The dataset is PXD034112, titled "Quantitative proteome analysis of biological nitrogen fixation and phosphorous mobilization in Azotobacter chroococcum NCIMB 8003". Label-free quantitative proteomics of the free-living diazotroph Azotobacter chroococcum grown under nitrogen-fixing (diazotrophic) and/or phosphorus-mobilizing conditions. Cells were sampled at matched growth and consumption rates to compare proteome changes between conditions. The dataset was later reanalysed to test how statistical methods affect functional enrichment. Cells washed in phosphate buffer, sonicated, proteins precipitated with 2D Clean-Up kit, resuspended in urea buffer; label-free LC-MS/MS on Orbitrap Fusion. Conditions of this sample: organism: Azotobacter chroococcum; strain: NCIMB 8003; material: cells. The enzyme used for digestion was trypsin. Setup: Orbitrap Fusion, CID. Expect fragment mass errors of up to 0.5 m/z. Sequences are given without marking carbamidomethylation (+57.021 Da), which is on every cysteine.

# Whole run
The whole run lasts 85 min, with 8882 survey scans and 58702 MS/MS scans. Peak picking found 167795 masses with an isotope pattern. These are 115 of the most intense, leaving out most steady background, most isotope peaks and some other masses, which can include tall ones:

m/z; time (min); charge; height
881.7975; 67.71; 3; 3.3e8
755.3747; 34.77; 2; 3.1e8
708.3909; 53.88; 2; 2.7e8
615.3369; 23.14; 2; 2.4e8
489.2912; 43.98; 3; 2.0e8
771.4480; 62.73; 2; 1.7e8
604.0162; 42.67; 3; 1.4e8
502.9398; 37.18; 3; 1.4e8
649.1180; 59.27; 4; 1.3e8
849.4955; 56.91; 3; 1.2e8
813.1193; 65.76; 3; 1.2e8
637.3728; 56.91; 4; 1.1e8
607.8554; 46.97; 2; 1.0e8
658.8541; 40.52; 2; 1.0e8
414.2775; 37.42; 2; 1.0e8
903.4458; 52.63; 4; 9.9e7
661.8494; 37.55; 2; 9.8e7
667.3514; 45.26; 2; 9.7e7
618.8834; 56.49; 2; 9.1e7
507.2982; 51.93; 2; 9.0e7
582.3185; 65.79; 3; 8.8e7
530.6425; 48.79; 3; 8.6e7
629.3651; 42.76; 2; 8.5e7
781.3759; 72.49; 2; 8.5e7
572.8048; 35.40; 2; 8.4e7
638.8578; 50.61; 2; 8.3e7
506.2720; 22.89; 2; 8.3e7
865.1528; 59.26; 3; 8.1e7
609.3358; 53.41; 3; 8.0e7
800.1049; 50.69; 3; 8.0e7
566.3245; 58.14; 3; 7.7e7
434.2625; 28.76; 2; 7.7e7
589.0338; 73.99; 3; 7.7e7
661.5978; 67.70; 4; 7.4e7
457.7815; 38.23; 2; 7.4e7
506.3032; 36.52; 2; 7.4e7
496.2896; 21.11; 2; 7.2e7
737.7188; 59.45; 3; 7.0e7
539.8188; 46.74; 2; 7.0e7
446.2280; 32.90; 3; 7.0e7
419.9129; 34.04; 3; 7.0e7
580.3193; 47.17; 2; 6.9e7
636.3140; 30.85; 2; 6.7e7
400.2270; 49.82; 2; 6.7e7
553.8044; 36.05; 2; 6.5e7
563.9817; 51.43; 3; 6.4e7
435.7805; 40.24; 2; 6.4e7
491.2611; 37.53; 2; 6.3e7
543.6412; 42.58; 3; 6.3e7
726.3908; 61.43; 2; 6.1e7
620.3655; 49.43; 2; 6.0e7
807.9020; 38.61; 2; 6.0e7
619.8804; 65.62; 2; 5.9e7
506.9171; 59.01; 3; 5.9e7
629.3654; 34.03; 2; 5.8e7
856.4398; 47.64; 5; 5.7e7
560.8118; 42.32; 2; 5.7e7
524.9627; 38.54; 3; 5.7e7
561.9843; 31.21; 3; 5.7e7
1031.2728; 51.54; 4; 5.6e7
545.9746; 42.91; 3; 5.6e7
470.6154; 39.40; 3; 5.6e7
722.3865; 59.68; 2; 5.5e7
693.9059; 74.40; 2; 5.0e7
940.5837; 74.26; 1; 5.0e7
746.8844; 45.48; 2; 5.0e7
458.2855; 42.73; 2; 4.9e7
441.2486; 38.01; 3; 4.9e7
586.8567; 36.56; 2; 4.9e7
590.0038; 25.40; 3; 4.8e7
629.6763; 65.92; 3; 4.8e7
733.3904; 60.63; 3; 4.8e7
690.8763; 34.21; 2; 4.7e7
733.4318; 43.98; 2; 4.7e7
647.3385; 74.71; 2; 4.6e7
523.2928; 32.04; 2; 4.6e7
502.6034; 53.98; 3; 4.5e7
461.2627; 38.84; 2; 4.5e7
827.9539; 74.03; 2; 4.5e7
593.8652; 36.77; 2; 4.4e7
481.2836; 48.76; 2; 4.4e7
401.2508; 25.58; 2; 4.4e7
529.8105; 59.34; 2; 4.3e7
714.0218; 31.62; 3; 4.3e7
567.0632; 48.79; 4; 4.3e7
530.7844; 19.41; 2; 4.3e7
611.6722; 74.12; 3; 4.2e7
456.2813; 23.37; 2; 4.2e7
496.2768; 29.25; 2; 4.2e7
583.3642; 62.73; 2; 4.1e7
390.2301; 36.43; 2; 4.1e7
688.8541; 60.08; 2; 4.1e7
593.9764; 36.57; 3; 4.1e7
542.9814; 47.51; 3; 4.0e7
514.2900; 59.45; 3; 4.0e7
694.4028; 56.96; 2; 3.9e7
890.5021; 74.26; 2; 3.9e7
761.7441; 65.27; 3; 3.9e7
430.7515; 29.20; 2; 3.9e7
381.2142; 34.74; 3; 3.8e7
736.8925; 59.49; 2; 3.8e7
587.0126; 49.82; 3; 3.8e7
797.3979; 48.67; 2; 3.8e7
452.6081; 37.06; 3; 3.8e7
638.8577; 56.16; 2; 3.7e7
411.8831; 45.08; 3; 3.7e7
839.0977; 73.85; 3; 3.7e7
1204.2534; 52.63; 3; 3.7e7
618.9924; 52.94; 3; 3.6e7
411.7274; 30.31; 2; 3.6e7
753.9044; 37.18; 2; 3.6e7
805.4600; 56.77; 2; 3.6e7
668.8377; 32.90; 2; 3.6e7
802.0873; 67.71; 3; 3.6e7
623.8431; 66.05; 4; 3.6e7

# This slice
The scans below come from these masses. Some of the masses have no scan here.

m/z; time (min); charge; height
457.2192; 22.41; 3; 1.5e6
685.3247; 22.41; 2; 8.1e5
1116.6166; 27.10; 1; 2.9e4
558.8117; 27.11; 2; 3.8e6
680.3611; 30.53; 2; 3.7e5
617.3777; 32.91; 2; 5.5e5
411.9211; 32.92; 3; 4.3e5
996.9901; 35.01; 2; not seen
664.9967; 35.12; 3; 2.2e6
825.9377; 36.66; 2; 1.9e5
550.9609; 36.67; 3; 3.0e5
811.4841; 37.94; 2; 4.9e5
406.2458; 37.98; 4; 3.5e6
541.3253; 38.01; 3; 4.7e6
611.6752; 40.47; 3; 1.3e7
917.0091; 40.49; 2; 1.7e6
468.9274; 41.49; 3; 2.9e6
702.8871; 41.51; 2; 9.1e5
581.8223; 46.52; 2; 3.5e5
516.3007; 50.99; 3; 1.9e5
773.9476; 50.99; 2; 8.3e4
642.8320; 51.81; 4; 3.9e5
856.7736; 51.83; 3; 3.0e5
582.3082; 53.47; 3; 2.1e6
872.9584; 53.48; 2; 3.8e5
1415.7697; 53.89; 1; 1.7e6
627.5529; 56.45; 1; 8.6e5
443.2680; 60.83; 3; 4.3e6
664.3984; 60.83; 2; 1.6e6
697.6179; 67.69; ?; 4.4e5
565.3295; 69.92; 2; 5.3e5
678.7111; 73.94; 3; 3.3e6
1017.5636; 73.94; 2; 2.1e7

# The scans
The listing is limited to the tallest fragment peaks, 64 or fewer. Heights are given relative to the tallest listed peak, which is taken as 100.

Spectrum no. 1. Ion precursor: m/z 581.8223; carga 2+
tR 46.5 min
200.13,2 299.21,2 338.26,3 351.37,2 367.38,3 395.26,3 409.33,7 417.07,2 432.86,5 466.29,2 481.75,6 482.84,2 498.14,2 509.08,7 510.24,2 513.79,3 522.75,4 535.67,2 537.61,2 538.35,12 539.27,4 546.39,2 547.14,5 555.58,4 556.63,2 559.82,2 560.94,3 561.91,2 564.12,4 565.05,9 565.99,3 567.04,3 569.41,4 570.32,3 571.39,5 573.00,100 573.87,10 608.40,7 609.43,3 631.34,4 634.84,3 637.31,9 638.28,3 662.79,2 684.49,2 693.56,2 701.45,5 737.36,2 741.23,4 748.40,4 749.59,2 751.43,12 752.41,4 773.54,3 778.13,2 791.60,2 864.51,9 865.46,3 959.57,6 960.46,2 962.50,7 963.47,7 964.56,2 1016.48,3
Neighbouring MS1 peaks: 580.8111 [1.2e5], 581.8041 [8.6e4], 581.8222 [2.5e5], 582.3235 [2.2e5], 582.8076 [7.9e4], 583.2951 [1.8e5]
Proposed peptides: {"QAVLNVEAYR": "99%"}
Assigned peaks:
573.00,precursor-H2O++
751.43,y6
538.35,y4
637.31,y5
864.51,y7
608.40,b6-NH3
963.47,y8
409.33,y3
539.27,y4 iso1
752.41,y6 iso1
395.26,b4-NH3
338.26,y2
865.46,y7 iso1
638.28,y5 iso1
609.43,b6-NH3 iso1
299.21,b3
964.56,y8 iso1
200.13,b2

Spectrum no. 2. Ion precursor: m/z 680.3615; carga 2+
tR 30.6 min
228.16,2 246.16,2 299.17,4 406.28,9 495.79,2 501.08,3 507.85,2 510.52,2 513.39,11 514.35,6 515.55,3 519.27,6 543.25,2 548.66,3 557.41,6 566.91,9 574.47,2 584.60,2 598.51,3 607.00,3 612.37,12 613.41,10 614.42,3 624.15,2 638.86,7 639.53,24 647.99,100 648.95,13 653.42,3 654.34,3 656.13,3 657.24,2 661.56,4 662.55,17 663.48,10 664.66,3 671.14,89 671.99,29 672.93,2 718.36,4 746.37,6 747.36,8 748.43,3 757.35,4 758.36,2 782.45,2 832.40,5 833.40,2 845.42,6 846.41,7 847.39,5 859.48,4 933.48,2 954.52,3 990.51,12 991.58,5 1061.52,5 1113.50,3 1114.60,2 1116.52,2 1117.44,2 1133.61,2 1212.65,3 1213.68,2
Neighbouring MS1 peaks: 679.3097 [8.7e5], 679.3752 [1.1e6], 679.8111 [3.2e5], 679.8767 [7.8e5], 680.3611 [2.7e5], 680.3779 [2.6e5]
Proposed peptides: {"LNAAGTNAQLGSSR": "99%"}
Assigned peaks:
671.14,precursor-H2O++
990.51,y10
566.91,y12++
406.28,y4
519.27,y5
832.40,y8
1061.52,y11
991.58,y10 iso1
718.36,y7
299.17,b3
954.52,b10
933.48,y9
833.40,y8 iso1
228.16,b2

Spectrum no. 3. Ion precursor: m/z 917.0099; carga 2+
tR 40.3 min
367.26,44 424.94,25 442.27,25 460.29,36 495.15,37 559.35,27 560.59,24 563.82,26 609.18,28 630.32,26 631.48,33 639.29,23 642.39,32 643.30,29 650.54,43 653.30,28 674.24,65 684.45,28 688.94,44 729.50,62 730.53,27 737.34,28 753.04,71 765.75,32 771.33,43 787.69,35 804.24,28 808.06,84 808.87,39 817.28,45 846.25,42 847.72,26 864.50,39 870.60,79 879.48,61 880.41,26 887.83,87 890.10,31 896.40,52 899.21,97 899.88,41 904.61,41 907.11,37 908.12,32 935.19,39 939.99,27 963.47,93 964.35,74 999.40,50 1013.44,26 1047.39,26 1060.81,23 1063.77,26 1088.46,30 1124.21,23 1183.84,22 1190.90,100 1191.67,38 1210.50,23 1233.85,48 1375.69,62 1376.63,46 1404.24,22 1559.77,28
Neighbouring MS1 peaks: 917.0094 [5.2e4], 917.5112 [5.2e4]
Proposed peptides: {"SLQEGQQVSFVAVKGQK": "99%"}
Assigned peaks:
1190.90,y11
963.47,y9
870.60,b8
753.04,y14++
729.50,y7
1375.69,y13
1376.63,y13 iso1
817.28,y15++
771.33,b7
460.29,y4
559.35,y5
730.53,y7 iso1
630.32,y6
442.27,y4-H2O

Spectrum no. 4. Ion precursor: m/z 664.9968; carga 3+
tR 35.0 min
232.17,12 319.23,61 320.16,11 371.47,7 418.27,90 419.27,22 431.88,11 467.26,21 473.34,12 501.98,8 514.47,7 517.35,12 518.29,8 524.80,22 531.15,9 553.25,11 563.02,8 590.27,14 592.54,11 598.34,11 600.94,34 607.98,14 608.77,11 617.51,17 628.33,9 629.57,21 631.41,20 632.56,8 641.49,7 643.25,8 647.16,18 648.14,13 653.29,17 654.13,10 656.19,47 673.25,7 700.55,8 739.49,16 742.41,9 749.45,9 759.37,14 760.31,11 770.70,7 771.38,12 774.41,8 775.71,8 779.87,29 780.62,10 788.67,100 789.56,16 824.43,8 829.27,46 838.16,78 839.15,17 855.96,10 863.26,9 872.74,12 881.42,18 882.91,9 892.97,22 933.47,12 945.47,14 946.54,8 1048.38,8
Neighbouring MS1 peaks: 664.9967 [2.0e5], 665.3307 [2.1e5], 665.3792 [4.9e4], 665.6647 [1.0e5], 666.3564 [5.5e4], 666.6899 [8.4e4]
Proposed peptides: {"RGTAGFSANADGEQNVVSGR": "99%"}
Assigned peaks:
788.67,b16++
418.27,y4
838.16,b17++
319.23,y3
524.80,b11++
419.27,y4 iso1
467.26,b10++
631.41,y6
881.42,b18++ or y18-H2O++
945.47,y9
759.37,y7
590.27,b6
933.47,b10
473.34,y9++
517.35,y5
232.17,y2
553.25,b12++
431.88,b9++
742.41,y7-NH3
632.56,y6 iso1
946.54,y9 iso1
1048.38,b11

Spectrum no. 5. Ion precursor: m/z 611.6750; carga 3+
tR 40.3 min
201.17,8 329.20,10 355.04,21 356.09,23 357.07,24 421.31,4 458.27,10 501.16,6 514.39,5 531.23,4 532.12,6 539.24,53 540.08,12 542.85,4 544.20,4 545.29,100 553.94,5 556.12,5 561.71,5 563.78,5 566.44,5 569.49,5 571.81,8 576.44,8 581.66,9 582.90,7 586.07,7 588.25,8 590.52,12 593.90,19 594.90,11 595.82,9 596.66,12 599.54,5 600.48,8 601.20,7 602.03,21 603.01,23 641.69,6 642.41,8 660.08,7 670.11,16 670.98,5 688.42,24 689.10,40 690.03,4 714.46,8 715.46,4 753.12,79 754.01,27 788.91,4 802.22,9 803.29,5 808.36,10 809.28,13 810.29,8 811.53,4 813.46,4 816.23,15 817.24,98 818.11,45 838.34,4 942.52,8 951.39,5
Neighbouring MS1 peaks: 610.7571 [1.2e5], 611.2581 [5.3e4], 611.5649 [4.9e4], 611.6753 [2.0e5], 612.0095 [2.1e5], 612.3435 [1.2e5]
Proposed peptides: {"SLQEGQQVSFVAVKGQK": "90%"}
Assigned peaks:
545.29,y15+++
817.24,y15++
753.12,y14++
688.42,y13++
355.04,y10+++
329.20,b3
458.27,b4
201.17,b2
660.08,y12++

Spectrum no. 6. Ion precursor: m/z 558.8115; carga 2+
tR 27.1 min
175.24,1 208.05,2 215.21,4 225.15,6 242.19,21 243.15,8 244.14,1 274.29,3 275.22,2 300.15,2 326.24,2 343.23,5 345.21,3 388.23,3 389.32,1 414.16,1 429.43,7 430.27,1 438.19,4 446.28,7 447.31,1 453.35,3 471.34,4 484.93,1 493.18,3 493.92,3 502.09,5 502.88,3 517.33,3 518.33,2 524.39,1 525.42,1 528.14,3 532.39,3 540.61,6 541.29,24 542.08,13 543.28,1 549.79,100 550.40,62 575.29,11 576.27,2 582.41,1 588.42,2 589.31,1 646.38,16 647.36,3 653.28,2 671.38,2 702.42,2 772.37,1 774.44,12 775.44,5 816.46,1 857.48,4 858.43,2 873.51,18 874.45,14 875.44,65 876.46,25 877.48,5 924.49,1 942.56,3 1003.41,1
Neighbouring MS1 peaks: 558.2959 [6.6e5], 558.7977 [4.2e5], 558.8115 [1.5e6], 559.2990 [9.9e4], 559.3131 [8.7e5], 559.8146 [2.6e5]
Proposed peptides: {"LQTQAETAVR": "99%"}
Assigned peaks:
549.79,precursor-H2O++
875.44,y8
876.46,y8 iso1
242.19,b2
646.38,y6
774.44,y7
575.29,y5
446.28,y4
225.15,b2-NH3
343.23,b3
775.44,y7 iso1
857.48,y8-H2O
471.34,b4
647.36,y6 iso1
345.21,y3
453.35,b4-H2O
274.29,y2
942.56,b9
671.38,b6
576.27,y5 iso1
447.31,y4 iso1
772.37,b7

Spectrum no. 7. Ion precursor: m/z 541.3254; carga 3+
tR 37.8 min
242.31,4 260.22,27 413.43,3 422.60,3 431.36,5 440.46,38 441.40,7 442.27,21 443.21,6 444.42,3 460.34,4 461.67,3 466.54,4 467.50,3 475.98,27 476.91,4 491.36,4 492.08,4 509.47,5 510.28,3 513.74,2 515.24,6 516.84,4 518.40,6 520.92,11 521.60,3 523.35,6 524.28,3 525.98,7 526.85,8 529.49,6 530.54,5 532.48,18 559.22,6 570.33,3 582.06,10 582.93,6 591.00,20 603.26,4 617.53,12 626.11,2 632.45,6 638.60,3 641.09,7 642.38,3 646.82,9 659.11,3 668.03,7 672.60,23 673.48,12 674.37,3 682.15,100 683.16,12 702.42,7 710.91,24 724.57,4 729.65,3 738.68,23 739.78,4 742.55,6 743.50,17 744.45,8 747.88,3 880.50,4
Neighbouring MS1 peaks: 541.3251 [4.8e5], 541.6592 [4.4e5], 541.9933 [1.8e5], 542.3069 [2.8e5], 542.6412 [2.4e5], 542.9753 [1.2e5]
Proposed peptides: {"RGIDKATHAIVAELK": "99%"}
Assigned peaks:
682.15,b13++
440.46,b8++
475.98,b9++
260.22,y2
738.68,b14++
672.60,y6
442.27,b4
591.00,y11++
532.48,b10++
743.50,y7
617.53,b12++
673.48,y6 iso1
582.06,b11++ or y11-H2O++
526.85,y10++
744.45,y7 iso1
443.21,b4 iso1
491.36,y9++
460.34,y4
880.50,y8
570.33,b5

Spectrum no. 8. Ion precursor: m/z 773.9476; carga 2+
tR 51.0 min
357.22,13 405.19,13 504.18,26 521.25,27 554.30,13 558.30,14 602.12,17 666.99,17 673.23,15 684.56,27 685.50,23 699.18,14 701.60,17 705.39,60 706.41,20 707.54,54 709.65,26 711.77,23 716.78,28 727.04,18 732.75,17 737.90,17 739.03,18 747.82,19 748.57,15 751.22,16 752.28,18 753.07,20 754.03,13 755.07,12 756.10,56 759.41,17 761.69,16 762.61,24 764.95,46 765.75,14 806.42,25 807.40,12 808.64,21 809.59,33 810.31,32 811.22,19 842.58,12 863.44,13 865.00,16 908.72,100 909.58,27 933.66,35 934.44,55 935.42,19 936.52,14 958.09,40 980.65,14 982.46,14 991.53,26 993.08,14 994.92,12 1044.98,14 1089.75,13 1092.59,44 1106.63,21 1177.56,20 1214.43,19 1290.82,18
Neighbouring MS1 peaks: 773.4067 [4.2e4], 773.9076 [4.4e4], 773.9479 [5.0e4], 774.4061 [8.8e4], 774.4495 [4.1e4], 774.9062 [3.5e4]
Proposed peptides: {"KQIAENPVILYMK": "90%"}
Assigned peaks:
764.95,precursor-H2O++
684.56,b6
1106.63,y9 or b10
1177.56,y10
1290.82,y11
863.44,y7 or b8-NH3
554.30,y4

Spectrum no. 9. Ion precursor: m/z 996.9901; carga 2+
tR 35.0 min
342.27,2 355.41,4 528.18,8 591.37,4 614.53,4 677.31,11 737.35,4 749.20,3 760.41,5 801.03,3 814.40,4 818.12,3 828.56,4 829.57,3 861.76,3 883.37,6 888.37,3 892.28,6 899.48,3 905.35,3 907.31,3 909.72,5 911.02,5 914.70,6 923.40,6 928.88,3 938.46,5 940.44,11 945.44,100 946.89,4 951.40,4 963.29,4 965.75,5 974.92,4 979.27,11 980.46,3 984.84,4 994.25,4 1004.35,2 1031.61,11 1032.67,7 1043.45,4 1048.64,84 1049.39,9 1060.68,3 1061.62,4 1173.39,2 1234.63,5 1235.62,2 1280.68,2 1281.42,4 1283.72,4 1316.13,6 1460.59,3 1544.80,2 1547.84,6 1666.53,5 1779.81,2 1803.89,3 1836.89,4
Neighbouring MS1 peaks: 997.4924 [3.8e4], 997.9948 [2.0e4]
Proposed peptides: {"RGTAGFSANADGEQNVVSGR": "90%"}
Assigned peaks:
945.44,y9
1048.64,b11
677.31,b7
1031.61,b11-NH3
1032.67,b11-NH3 iso1
1234.63,b13
1836.89,y19
1043.45,y10-NH3
1060.68,y10
888.37,y8
905.35,a10
1235.62,b13 iso1
1779.81,y18

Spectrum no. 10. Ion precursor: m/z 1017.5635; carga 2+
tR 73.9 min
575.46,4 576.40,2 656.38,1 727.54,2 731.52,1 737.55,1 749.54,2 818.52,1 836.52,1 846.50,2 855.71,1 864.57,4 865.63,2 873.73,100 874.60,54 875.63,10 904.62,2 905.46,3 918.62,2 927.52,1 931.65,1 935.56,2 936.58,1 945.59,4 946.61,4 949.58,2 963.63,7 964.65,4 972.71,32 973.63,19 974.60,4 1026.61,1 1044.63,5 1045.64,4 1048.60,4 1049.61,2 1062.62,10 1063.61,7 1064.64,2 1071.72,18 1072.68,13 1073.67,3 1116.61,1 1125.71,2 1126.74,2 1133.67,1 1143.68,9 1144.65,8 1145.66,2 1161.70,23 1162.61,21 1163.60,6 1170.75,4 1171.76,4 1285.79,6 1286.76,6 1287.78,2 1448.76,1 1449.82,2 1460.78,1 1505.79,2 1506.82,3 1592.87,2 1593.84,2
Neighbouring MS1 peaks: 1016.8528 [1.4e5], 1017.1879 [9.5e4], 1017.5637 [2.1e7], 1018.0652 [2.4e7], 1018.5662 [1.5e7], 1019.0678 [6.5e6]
Proposed peptides: {"LLAGSSGYDVVVPSNPFLAK": "99%"}
Assigned peaks:
873.73,y8
874.60,y8 iso1
972.71,y9
1161.70,b12
1162.61,b12 iso1
973.63,y9 iso1
1071.72,y10
1072.68,y10 iso1
1062.62,b11
1143.68,b12-H2O
1144.65,b12-H2O iso1
1063.61,b11 iso1
963.63,b10
1285.79,y12
1286.76,y12 iso1
1044.63,b11-H2O
1170.75,y11
945.59,b10-H2O
575.46,y5
864.57,b9
964.65,b10 iso1
1171.76,y11 iso1
935.56,a10
865.63,b9 iso1
1505.79,y14

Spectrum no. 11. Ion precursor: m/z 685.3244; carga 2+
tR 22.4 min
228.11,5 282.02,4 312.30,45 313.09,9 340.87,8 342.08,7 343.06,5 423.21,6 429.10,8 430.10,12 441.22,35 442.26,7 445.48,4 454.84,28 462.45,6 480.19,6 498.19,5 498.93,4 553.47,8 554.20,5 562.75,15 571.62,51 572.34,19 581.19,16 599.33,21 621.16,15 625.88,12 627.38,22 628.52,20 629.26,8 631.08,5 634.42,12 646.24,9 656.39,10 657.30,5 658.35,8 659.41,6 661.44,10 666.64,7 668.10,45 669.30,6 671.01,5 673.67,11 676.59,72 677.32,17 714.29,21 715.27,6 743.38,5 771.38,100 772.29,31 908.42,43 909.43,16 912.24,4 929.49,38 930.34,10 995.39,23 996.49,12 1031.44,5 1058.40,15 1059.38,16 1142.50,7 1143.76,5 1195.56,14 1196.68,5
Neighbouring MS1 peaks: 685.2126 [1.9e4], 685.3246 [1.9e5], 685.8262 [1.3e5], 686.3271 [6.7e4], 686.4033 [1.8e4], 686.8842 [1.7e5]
Proposed peptides: {"LNFSHGSADEHR": "99%"}
Assigned peaks:
771.38,y7
676.59,precursor-H2O++
571.62,y10++
312.30,y2
908.42,y8
929.49,b9
441.22,y3
772.29,y7 iso1
454.84,y8++
995.39,y9
627.38,y5
599.33,b5
714.29,y6
909.43,y8 iso1
581.19,b5-H2O
562.75,y10-H2O++
1058.40,b10
1195.56,b11
996.49,y9 iso1
930.34,b9 iso1
656.39,b6
1142.50,y10
442.26,y3 iso1
715.27,y6 iso1
423.21,y3-H2O
498.19,y9++
1196.68,b11 iso1
228.11,b2
743.38,b7
657.30,b6 iso1

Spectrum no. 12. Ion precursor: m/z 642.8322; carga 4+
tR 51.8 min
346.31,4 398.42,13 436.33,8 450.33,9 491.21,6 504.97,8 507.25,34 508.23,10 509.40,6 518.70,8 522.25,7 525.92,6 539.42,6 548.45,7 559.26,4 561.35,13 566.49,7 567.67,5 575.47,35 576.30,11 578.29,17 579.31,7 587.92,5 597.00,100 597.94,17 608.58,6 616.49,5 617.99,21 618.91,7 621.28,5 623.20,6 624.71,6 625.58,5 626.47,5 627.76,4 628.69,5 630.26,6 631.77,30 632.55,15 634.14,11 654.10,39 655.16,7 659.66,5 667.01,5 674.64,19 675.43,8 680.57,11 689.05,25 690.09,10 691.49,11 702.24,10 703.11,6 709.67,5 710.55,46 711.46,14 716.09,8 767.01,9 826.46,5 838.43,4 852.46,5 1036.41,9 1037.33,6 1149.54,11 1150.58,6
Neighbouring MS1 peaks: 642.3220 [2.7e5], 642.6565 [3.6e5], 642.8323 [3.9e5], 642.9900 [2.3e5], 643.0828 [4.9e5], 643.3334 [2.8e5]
Proposed peptides: {"VGYHEETGYLLNPTYEQLKASR": "90%"}
Assigned peaks:
597.00,y10++
710.55,y12++
654.10,y11++
575.47,b10++
631.77,b11++
689.05,b12++
1149.54,b10
702.24,y6
1036.41,b9
767.01,y13++
436.33,y11+++
1037.33,b9 iso1
703.11,y6 iso1
1150.58,b10 iso1

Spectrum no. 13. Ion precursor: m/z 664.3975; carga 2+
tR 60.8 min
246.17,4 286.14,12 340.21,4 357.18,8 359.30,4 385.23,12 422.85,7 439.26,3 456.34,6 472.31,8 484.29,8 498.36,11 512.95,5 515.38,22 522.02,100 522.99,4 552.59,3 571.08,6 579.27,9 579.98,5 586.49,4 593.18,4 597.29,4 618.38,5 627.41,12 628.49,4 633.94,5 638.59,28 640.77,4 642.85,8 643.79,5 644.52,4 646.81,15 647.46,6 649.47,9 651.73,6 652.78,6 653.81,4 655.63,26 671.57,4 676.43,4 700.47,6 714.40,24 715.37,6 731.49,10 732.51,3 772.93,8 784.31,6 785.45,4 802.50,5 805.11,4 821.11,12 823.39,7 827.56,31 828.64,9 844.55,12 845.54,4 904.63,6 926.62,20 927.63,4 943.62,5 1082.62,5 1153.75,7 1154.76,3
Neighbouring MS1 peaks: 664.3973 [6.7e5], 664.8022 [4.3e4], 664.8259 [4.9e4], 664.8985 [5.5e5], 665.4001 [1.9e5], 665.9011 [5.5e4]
Proposed peptides: {"GIDVVLSELRAR": "99%"}
Assigned peaks:
522.02,y9++
827.56,y7-NH3
655.63,precursor-H2O++
714.40,y6-NH3
515.38,y4
926.62,b9 or y8-NH3
627.41,y5-NH3
286.14,b3
844.55,y7
385.23,b4
498.36,y4-NH3
731.49,y6
828.64,y7-NH3 iso1
579.27,y10++ or b6-H2O
484.29,b5
472.31,y8++
422.85,y7++
1153.75,b11
715.37,y6-NH3 iso1
456.34,a5
943.62,y8
1082.62,b10
644.52,y5
845.54,y7 iso1
597.29,b6
628.49,y5-NH3 iso1
246.17,y2
732.51,y6 iso1
1154.76,b11 iso1

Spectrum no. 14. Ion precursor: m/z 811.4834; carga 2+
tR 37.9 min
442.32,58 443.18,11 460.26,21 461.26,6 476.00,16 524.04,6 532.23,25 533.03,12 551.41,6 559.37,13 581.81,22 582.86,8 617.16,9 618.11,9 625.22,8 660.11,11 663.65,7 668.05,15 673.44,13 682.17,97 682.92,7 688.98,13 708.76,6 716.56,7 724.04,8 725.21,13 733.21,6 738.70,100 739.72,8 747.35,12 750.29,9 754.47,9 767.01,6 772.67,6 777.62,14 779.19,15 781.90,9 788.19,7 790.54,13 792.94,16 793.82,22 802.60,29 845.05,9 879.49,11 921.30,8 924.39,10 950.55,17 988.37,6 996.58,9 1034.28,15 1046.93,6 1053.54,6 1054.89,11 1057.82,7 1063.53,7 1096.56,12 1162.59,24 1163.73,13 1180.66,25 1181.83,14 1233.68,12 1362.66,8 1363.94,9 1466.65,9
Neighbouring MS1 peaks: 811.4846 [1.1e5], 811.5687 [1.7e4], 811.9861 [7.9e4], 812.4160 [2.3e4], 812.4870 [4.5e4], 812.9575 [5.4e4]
Same neutral mass as scan 7, in a different charge state and at about the same time. The peaks in common include scan 7's b4, b9++, b13++, b14++ and y4.
Proposed peptides: {"RGIDKATHAIVAELK": "99%"}
Assigned peaks:
738.70,b14++
682.17,b13++
442.32,b4
802.60,precursor-H2O++
1180.66,y11
1162.59,b11
581.81,b11++ or y11-H2O++
460.26,y4
950.55,b9
476.00,b9++
1181.83,y11 iso1
559.37,y5
1233.68,b12
879.49,b8
443.18,b4 iso1
1362.66,b13
1063.53,b10
461.26,y4 iso1

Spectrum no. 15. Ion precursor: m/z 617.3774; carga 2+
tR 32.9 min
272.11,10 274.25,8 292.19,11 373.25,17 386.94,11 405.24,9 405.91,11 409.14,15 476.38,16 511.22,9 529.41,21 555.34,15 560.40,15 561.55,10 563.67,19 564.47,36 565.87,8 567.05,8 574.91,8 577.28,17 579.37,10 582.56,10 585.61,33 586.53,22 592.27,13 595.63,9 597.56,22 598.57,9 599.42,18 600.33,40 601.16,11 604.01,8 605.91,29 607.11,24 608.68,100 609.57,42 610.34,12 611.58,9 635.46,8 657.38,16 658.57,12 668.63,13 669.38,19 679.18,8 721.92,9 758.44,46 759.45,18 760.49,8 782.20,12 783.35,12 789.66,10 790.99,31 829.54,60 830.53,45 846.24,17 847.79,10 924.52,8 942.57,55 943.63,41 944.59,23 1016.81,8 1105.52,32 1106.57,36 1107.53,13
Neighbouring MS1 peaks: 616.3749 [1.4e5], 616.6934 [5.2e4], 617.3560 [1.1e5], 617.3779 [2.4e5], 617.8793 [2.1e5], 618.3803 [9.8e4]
Proposed peptides: {"KYLATQGVVVR": "99%"}
Assigned peaks:
608.68,precursor-H2O++
829.54,y8
942.57,y9
758.44,y7
943.63,y9 iso1
1105.52,y10
529.41,y5
759.45,y7 iso1
373.25,y3
577.28,b5
476.38,b4
657.38,y6
560.40,b5-NH3
292.19,b2
405.24,b3
924.52,y9-H2O
274.25,y2

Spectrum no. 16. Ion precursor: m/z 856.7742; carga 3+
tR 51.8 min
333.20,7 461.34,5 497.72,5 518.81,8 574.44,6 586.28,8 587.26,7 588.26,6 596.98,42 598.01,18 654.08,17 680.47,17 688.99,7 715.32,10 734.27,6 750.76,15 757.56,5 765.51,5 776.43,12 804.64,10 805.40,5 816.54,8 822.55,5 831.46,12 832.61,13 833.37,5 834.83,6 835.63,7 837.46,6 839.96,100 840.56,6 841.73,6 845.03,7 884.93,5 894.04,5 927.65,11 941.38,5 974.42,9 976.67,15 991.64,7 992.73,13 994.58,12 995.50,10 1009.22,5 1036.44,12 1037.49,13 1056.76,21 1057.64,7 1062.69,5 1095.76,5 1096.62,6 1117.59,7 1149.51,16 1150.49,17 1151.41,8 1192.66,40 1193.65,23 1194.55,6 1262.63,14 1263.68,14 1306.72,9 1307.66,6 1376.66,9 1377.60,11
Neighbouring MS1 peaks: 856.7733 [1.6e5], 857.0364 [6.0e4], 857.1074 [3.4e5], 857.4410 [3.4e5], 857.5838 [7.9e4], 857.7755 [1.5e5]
Same neutral mass as scan 12, at another charge and at about the same time. Recurring here: scan 12's b9, b10, b12++, y10++ and y11++.
Proposed peptides: {"VGYHEETGYLLNPTYEQLKASR": "99%"}
Assigned peaks:
596.98,y10++
1192.66,y10
1193.65,y10 iso1
1056.76,y18++
654.08,y11++
1149.51,b10
750.76,y19+++
1262.63,b11
1263.68,b11 iso1
994.58,y8
1036.44,b9
831.46,y7
927.65,y16++
715.32,b6
1306.72,y11
1376.66,b12
586.28,b5
518.81,b9++
688.99,b12++
333.20,y3
574.44,y5
1307.66,y11 iso1
461.34,y4

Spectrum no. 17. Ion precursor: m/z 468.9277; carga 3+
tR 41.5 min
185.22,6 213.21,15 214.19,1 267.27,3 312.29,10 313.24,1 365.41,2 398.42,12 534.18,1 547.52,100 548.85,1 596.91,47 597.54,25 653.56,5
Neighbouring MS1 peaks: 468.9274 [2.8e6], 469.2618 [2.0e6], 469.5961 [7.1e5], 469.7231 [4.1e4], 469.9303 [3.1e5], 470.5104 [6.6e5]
Proposed peptides: {"VLVPFDGSESAKR": "90%"}
Assigned peaks:
547.52,y10++
596.91,y11++
213.21,b2
398.42,y11+++
312.29,b3
185.22,a2
653.56,y12++

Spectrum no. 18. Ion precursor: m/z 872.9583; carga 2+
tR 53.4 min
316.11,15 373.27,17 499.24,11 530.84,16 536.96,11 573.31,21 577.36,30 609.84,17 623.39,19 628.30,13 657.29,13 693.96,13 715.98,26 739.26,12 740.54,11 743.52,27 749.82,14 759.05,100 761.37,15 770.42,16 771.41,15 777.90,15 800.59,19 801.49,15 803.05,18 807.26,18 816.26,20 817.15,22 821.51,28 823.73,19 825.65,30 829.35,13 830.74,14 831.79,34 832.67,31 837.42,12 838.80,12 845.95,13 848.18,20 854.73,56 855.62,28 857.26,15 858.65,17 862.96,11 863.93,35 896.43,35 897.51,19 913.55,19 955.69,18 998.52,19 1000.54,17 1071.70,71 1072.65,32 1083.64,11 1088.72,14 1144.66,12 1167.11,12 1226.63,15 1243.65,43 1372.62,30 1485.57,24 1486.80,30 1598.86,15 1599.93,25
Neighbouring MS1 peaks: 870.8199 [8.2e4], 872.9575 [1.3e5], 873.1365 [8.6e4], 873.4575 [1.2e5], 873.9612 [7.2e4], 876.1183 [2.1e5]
Proposed peptides: {"VESWGDAEAARAEILK": "98%"}
Assigned peaks:
759.05,y14++
1071.70,y10
1243.65,y12
863.93,precursor-H2O++
1072.65,y10 iso1
1372.62,b13
743.52,b14++
1485.57,b14
573.31,y5
998.52,b10-H2O
800.59,y7
823.73,y15++
1000.54,y9
373.27,y3
316.11,b3
1226.63,b12-NH3 or y12-NH3
1598.86,b15

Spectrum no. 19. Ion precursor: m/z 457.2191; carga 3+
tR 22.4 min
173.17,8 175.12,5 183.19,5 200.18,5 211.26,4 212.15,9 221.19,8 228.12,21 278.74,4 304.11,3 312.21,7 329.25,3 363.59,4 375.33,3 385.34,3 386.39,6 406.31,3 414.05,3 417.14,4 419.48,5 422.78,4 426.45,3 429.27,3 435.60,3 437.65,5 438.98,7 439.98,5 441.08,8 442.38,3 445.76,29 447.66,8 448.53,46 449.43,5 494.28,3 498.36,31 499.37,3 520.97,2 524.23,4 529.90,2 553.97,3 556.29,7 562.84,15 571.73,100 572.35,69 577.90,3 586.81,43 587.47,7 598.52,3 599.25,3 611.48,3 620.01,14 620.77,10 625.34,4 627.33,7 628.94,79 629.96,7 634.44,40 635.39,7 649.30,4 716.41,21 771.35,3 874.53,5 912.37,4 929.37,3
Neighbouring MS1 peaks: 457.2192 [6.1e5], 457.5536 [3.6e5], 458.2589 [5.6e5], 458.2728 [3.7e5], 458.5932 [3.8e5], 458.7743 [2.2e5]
Same neutral mass as scan 11, at another charge and at about the same time. Recurring here: that scan's b5, b9, y2, y3, y5, y7, y9++ and y10++.
Proposed peptides: {"LNFSHGSADEHR": "99%"}
Assigned peaks:
571.73,y10++
628.94,y11++
498.36,y9++
445.76,y8-H2O++
228.12,b2
562.84,y10-H2O++
620.01,y11-H2O++
221.19,y3++
441.08,y3
556.29,y4
312.21,y2
627.33,y5
386.39,y7++
200.18,a2
175.12,y1
375.33,b3
771.35,y7
599.25,b5
929.37,b9
529.90,b10++

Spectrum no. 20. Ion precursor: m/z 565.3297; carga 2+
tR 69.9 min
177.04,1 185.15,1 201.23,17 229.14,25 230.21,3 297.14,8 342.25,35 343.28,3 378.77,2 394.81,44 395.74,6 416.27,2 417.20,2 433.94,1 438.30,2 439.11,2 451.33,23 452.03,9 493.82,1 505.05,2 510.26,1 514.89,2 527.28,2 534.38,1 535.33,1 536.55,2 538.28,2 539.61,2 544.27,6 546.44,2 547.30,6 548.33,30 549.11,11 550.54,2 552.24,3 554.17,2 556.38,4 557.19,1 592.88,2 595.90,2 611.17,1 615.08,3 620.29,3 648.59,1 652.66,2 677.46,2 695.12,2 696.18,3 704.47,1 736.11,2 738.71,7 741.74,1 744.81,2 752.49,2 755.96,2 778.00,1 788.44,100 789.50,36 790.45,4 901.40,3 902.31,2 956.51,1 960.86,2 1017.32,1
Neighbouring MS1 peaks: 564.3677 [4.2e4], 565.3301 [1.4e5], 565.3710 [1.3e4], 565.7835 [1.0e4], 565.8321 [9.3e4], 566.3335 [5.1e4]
Proposed peptides: {"DLLPFQQLR": "98%"}
Assigned peaks:
788.44,y6
394.81,y6++
789.50,y6 iso1
342.25,b3
229.14,b2
451.33,y7++
201.23,a2
544.27,y4
556.38,precursor-H2O++
901.40,y7
902.31,y7 iso1

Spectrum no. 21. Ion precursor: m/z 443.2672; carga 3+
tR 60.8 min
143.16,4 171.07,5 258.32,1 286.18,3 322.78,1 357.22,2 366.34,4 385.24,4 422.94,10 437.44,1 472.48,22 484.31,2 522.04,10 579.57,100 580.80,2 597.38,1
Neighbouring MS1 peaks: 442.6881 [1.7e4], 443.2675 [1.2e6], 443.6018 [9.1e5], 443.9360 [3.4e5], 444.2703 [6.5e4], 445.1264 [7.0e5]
Same neutral mass as scan 13, in a different charge state and at about the same time. The peaks in common include scan 13's b3, b4, b5, b6, y7++, y8++ and y9++.
Proposed peptides: {"GIDVVLSELRAR": "99%"}
Assigned peaks:
579.57,y10++
472.48,y8++
522.04,y9++
422.94,y7++
171.07,b2
366.34,y6++
143.16,a2
385.24,b4
286.18,b3
484.31,b5
597.38,b6

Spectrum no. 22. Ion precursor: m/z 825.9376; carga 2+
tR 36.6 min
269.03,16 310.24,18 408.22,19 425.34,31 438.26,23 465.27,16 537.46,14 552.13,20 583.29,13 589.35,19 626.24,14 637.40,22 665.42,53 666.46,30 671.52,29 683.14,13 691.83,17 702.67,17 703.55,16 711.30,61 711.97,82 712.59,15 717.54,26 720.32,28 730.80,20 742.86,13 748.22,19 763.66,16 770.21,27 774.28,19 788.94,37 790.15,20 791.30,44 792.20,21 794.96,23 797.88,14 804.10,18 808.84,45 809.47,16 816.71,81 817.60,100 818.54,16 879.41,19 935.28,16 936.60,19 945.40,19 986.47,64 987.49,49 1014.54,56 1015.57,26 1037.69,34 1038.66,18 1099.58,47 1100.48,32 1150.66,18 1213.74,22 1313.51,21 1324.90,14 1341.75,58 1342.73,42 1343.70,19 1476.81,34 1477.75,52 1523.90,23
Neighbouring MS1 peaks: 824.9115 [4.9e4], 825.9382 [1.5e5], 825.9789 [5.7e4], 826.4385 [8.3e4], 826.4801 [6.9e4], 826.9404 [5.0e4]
Proposed peptides: {"GVIQSERTDLNQYK": "99%"}
Assigned peaks:
816.71,precursor-H2O++
986.47,b9
1341.75,b12
665.42,y5
987.49,b9 iso1
1099.58,b10
1342.73,b12 iso1
1037.69,y8
1100.48,b10 iso1
666.46,y5 iso1
671.52,b12++
438.26,y3
1213.74,b11
552.13,y4
748.22,y12++
310.24,y2
1038.66,y8 iso1

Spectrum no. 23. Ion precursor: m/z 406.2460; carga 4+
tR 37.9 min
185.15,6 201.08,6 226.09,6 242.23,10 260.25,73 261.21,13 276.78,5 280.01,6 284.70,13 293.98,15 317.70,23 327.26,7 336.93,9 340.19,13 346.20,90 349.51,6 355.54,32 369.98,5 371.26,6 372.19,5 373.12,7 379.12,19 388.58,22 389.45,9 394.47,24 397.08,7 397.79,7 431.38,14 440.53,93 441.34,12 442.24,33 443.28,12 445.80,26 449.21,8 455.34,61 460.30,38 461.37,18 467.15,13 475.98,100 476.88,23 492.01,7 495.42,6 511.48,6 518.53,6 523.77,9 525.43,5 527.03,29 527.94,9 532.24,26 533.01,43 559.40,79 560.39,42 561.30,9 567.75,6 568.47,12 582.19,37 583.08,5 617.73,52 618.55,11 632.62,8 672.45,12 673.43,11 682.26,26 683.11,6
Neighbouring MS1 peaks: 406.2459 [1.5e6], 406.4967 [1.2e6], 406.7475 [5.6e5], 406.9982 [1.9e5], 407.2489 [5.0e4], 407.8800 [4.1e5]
Same neutral mass as scan 7, in a different charge state and at about the same time. Shared peaks include scan 7's b9++, b10++, b12++, b13++, y2, y4, y6 and y10++.
Proposed peptides: {"RGIDKATHAIVAELK": "99%"}
Assigned peaks:
475.98,b9++
440.53,b8++
559.40,y5
260.25,y2
455.34,b13+++
617.73,b12++
460.30,y4
582.19,b11++
442.24,b4
355.54,b10+++
527.03,y10++
682.26,b13++
532.24,b10++
394.47,y11+++
443.28,b4 iso1
672.45,y6
336.93,y6++
327.26,b3
371.26,y3-H2O

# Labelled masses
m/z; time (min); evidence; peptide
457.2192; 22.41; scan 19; LNFSHGSADEHR
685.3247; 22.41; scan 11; LNFSHGSADEHR
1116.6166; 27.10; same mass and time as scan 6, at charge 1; LQTQAETAVR
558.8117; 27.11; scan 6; LQTQAETAVR
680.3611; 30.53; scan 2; LNAAGTNAQLGSSR
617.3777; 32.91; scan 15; KYLATQGVVVR
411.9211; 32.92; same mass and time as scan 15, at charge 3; KYLATQGVVVR
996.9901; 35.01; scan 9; RGTAGFSANADGEQNVVSGR
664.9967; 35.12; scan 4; RGTAGFSANADGEQNVVSGR
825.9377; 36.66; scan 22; GVIQSERTDLNQYK
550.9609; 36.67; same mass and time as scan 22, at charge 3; GVIQSERTDLNQYK
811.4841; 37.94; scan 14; RGIDKATHAIVAELK
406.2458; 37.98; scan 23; RGIDKATHAIVAELK
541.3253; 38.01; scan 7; RGIDKATHAIVAELK
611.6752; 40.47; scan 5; SLQEGQQVSFVAVKGQK
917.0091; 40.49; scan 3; SLQEGQQVSFVAVKGQK
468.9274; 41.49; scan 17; VLVPFDGSESAKR
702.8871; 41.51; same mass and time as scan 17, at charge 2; VLVPFDGSESAKR
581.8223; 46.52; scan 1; QAVLNVEAYR
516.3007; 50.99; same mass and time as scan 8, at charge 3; KQIAENPVILYMK
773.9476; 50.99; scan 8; KQIAENPVILYMK
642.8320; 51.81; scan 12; VGYHEETGYLLNPTYEQLKASR
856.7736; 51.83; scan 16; VGYHEETGYLLNPTYEQLKASR
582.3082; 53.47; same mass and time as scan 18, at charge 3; VESWGDAEAARAEILK
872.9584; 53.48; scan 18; VESWGDAEAARAEILK
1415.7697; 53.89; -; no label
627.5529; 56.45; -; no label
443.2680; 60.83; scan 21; GIDVVLSELRAR
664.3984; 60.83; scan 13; GIDVVLSELRAR
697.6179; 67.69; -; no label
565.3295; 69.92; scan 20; DLLPFQQLR
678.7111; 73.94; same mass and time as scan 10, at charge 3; LLAGSSGYDVVVPSNPFLAK
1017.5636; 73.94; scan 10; LLAGSSGYDVVVPSNPFLAK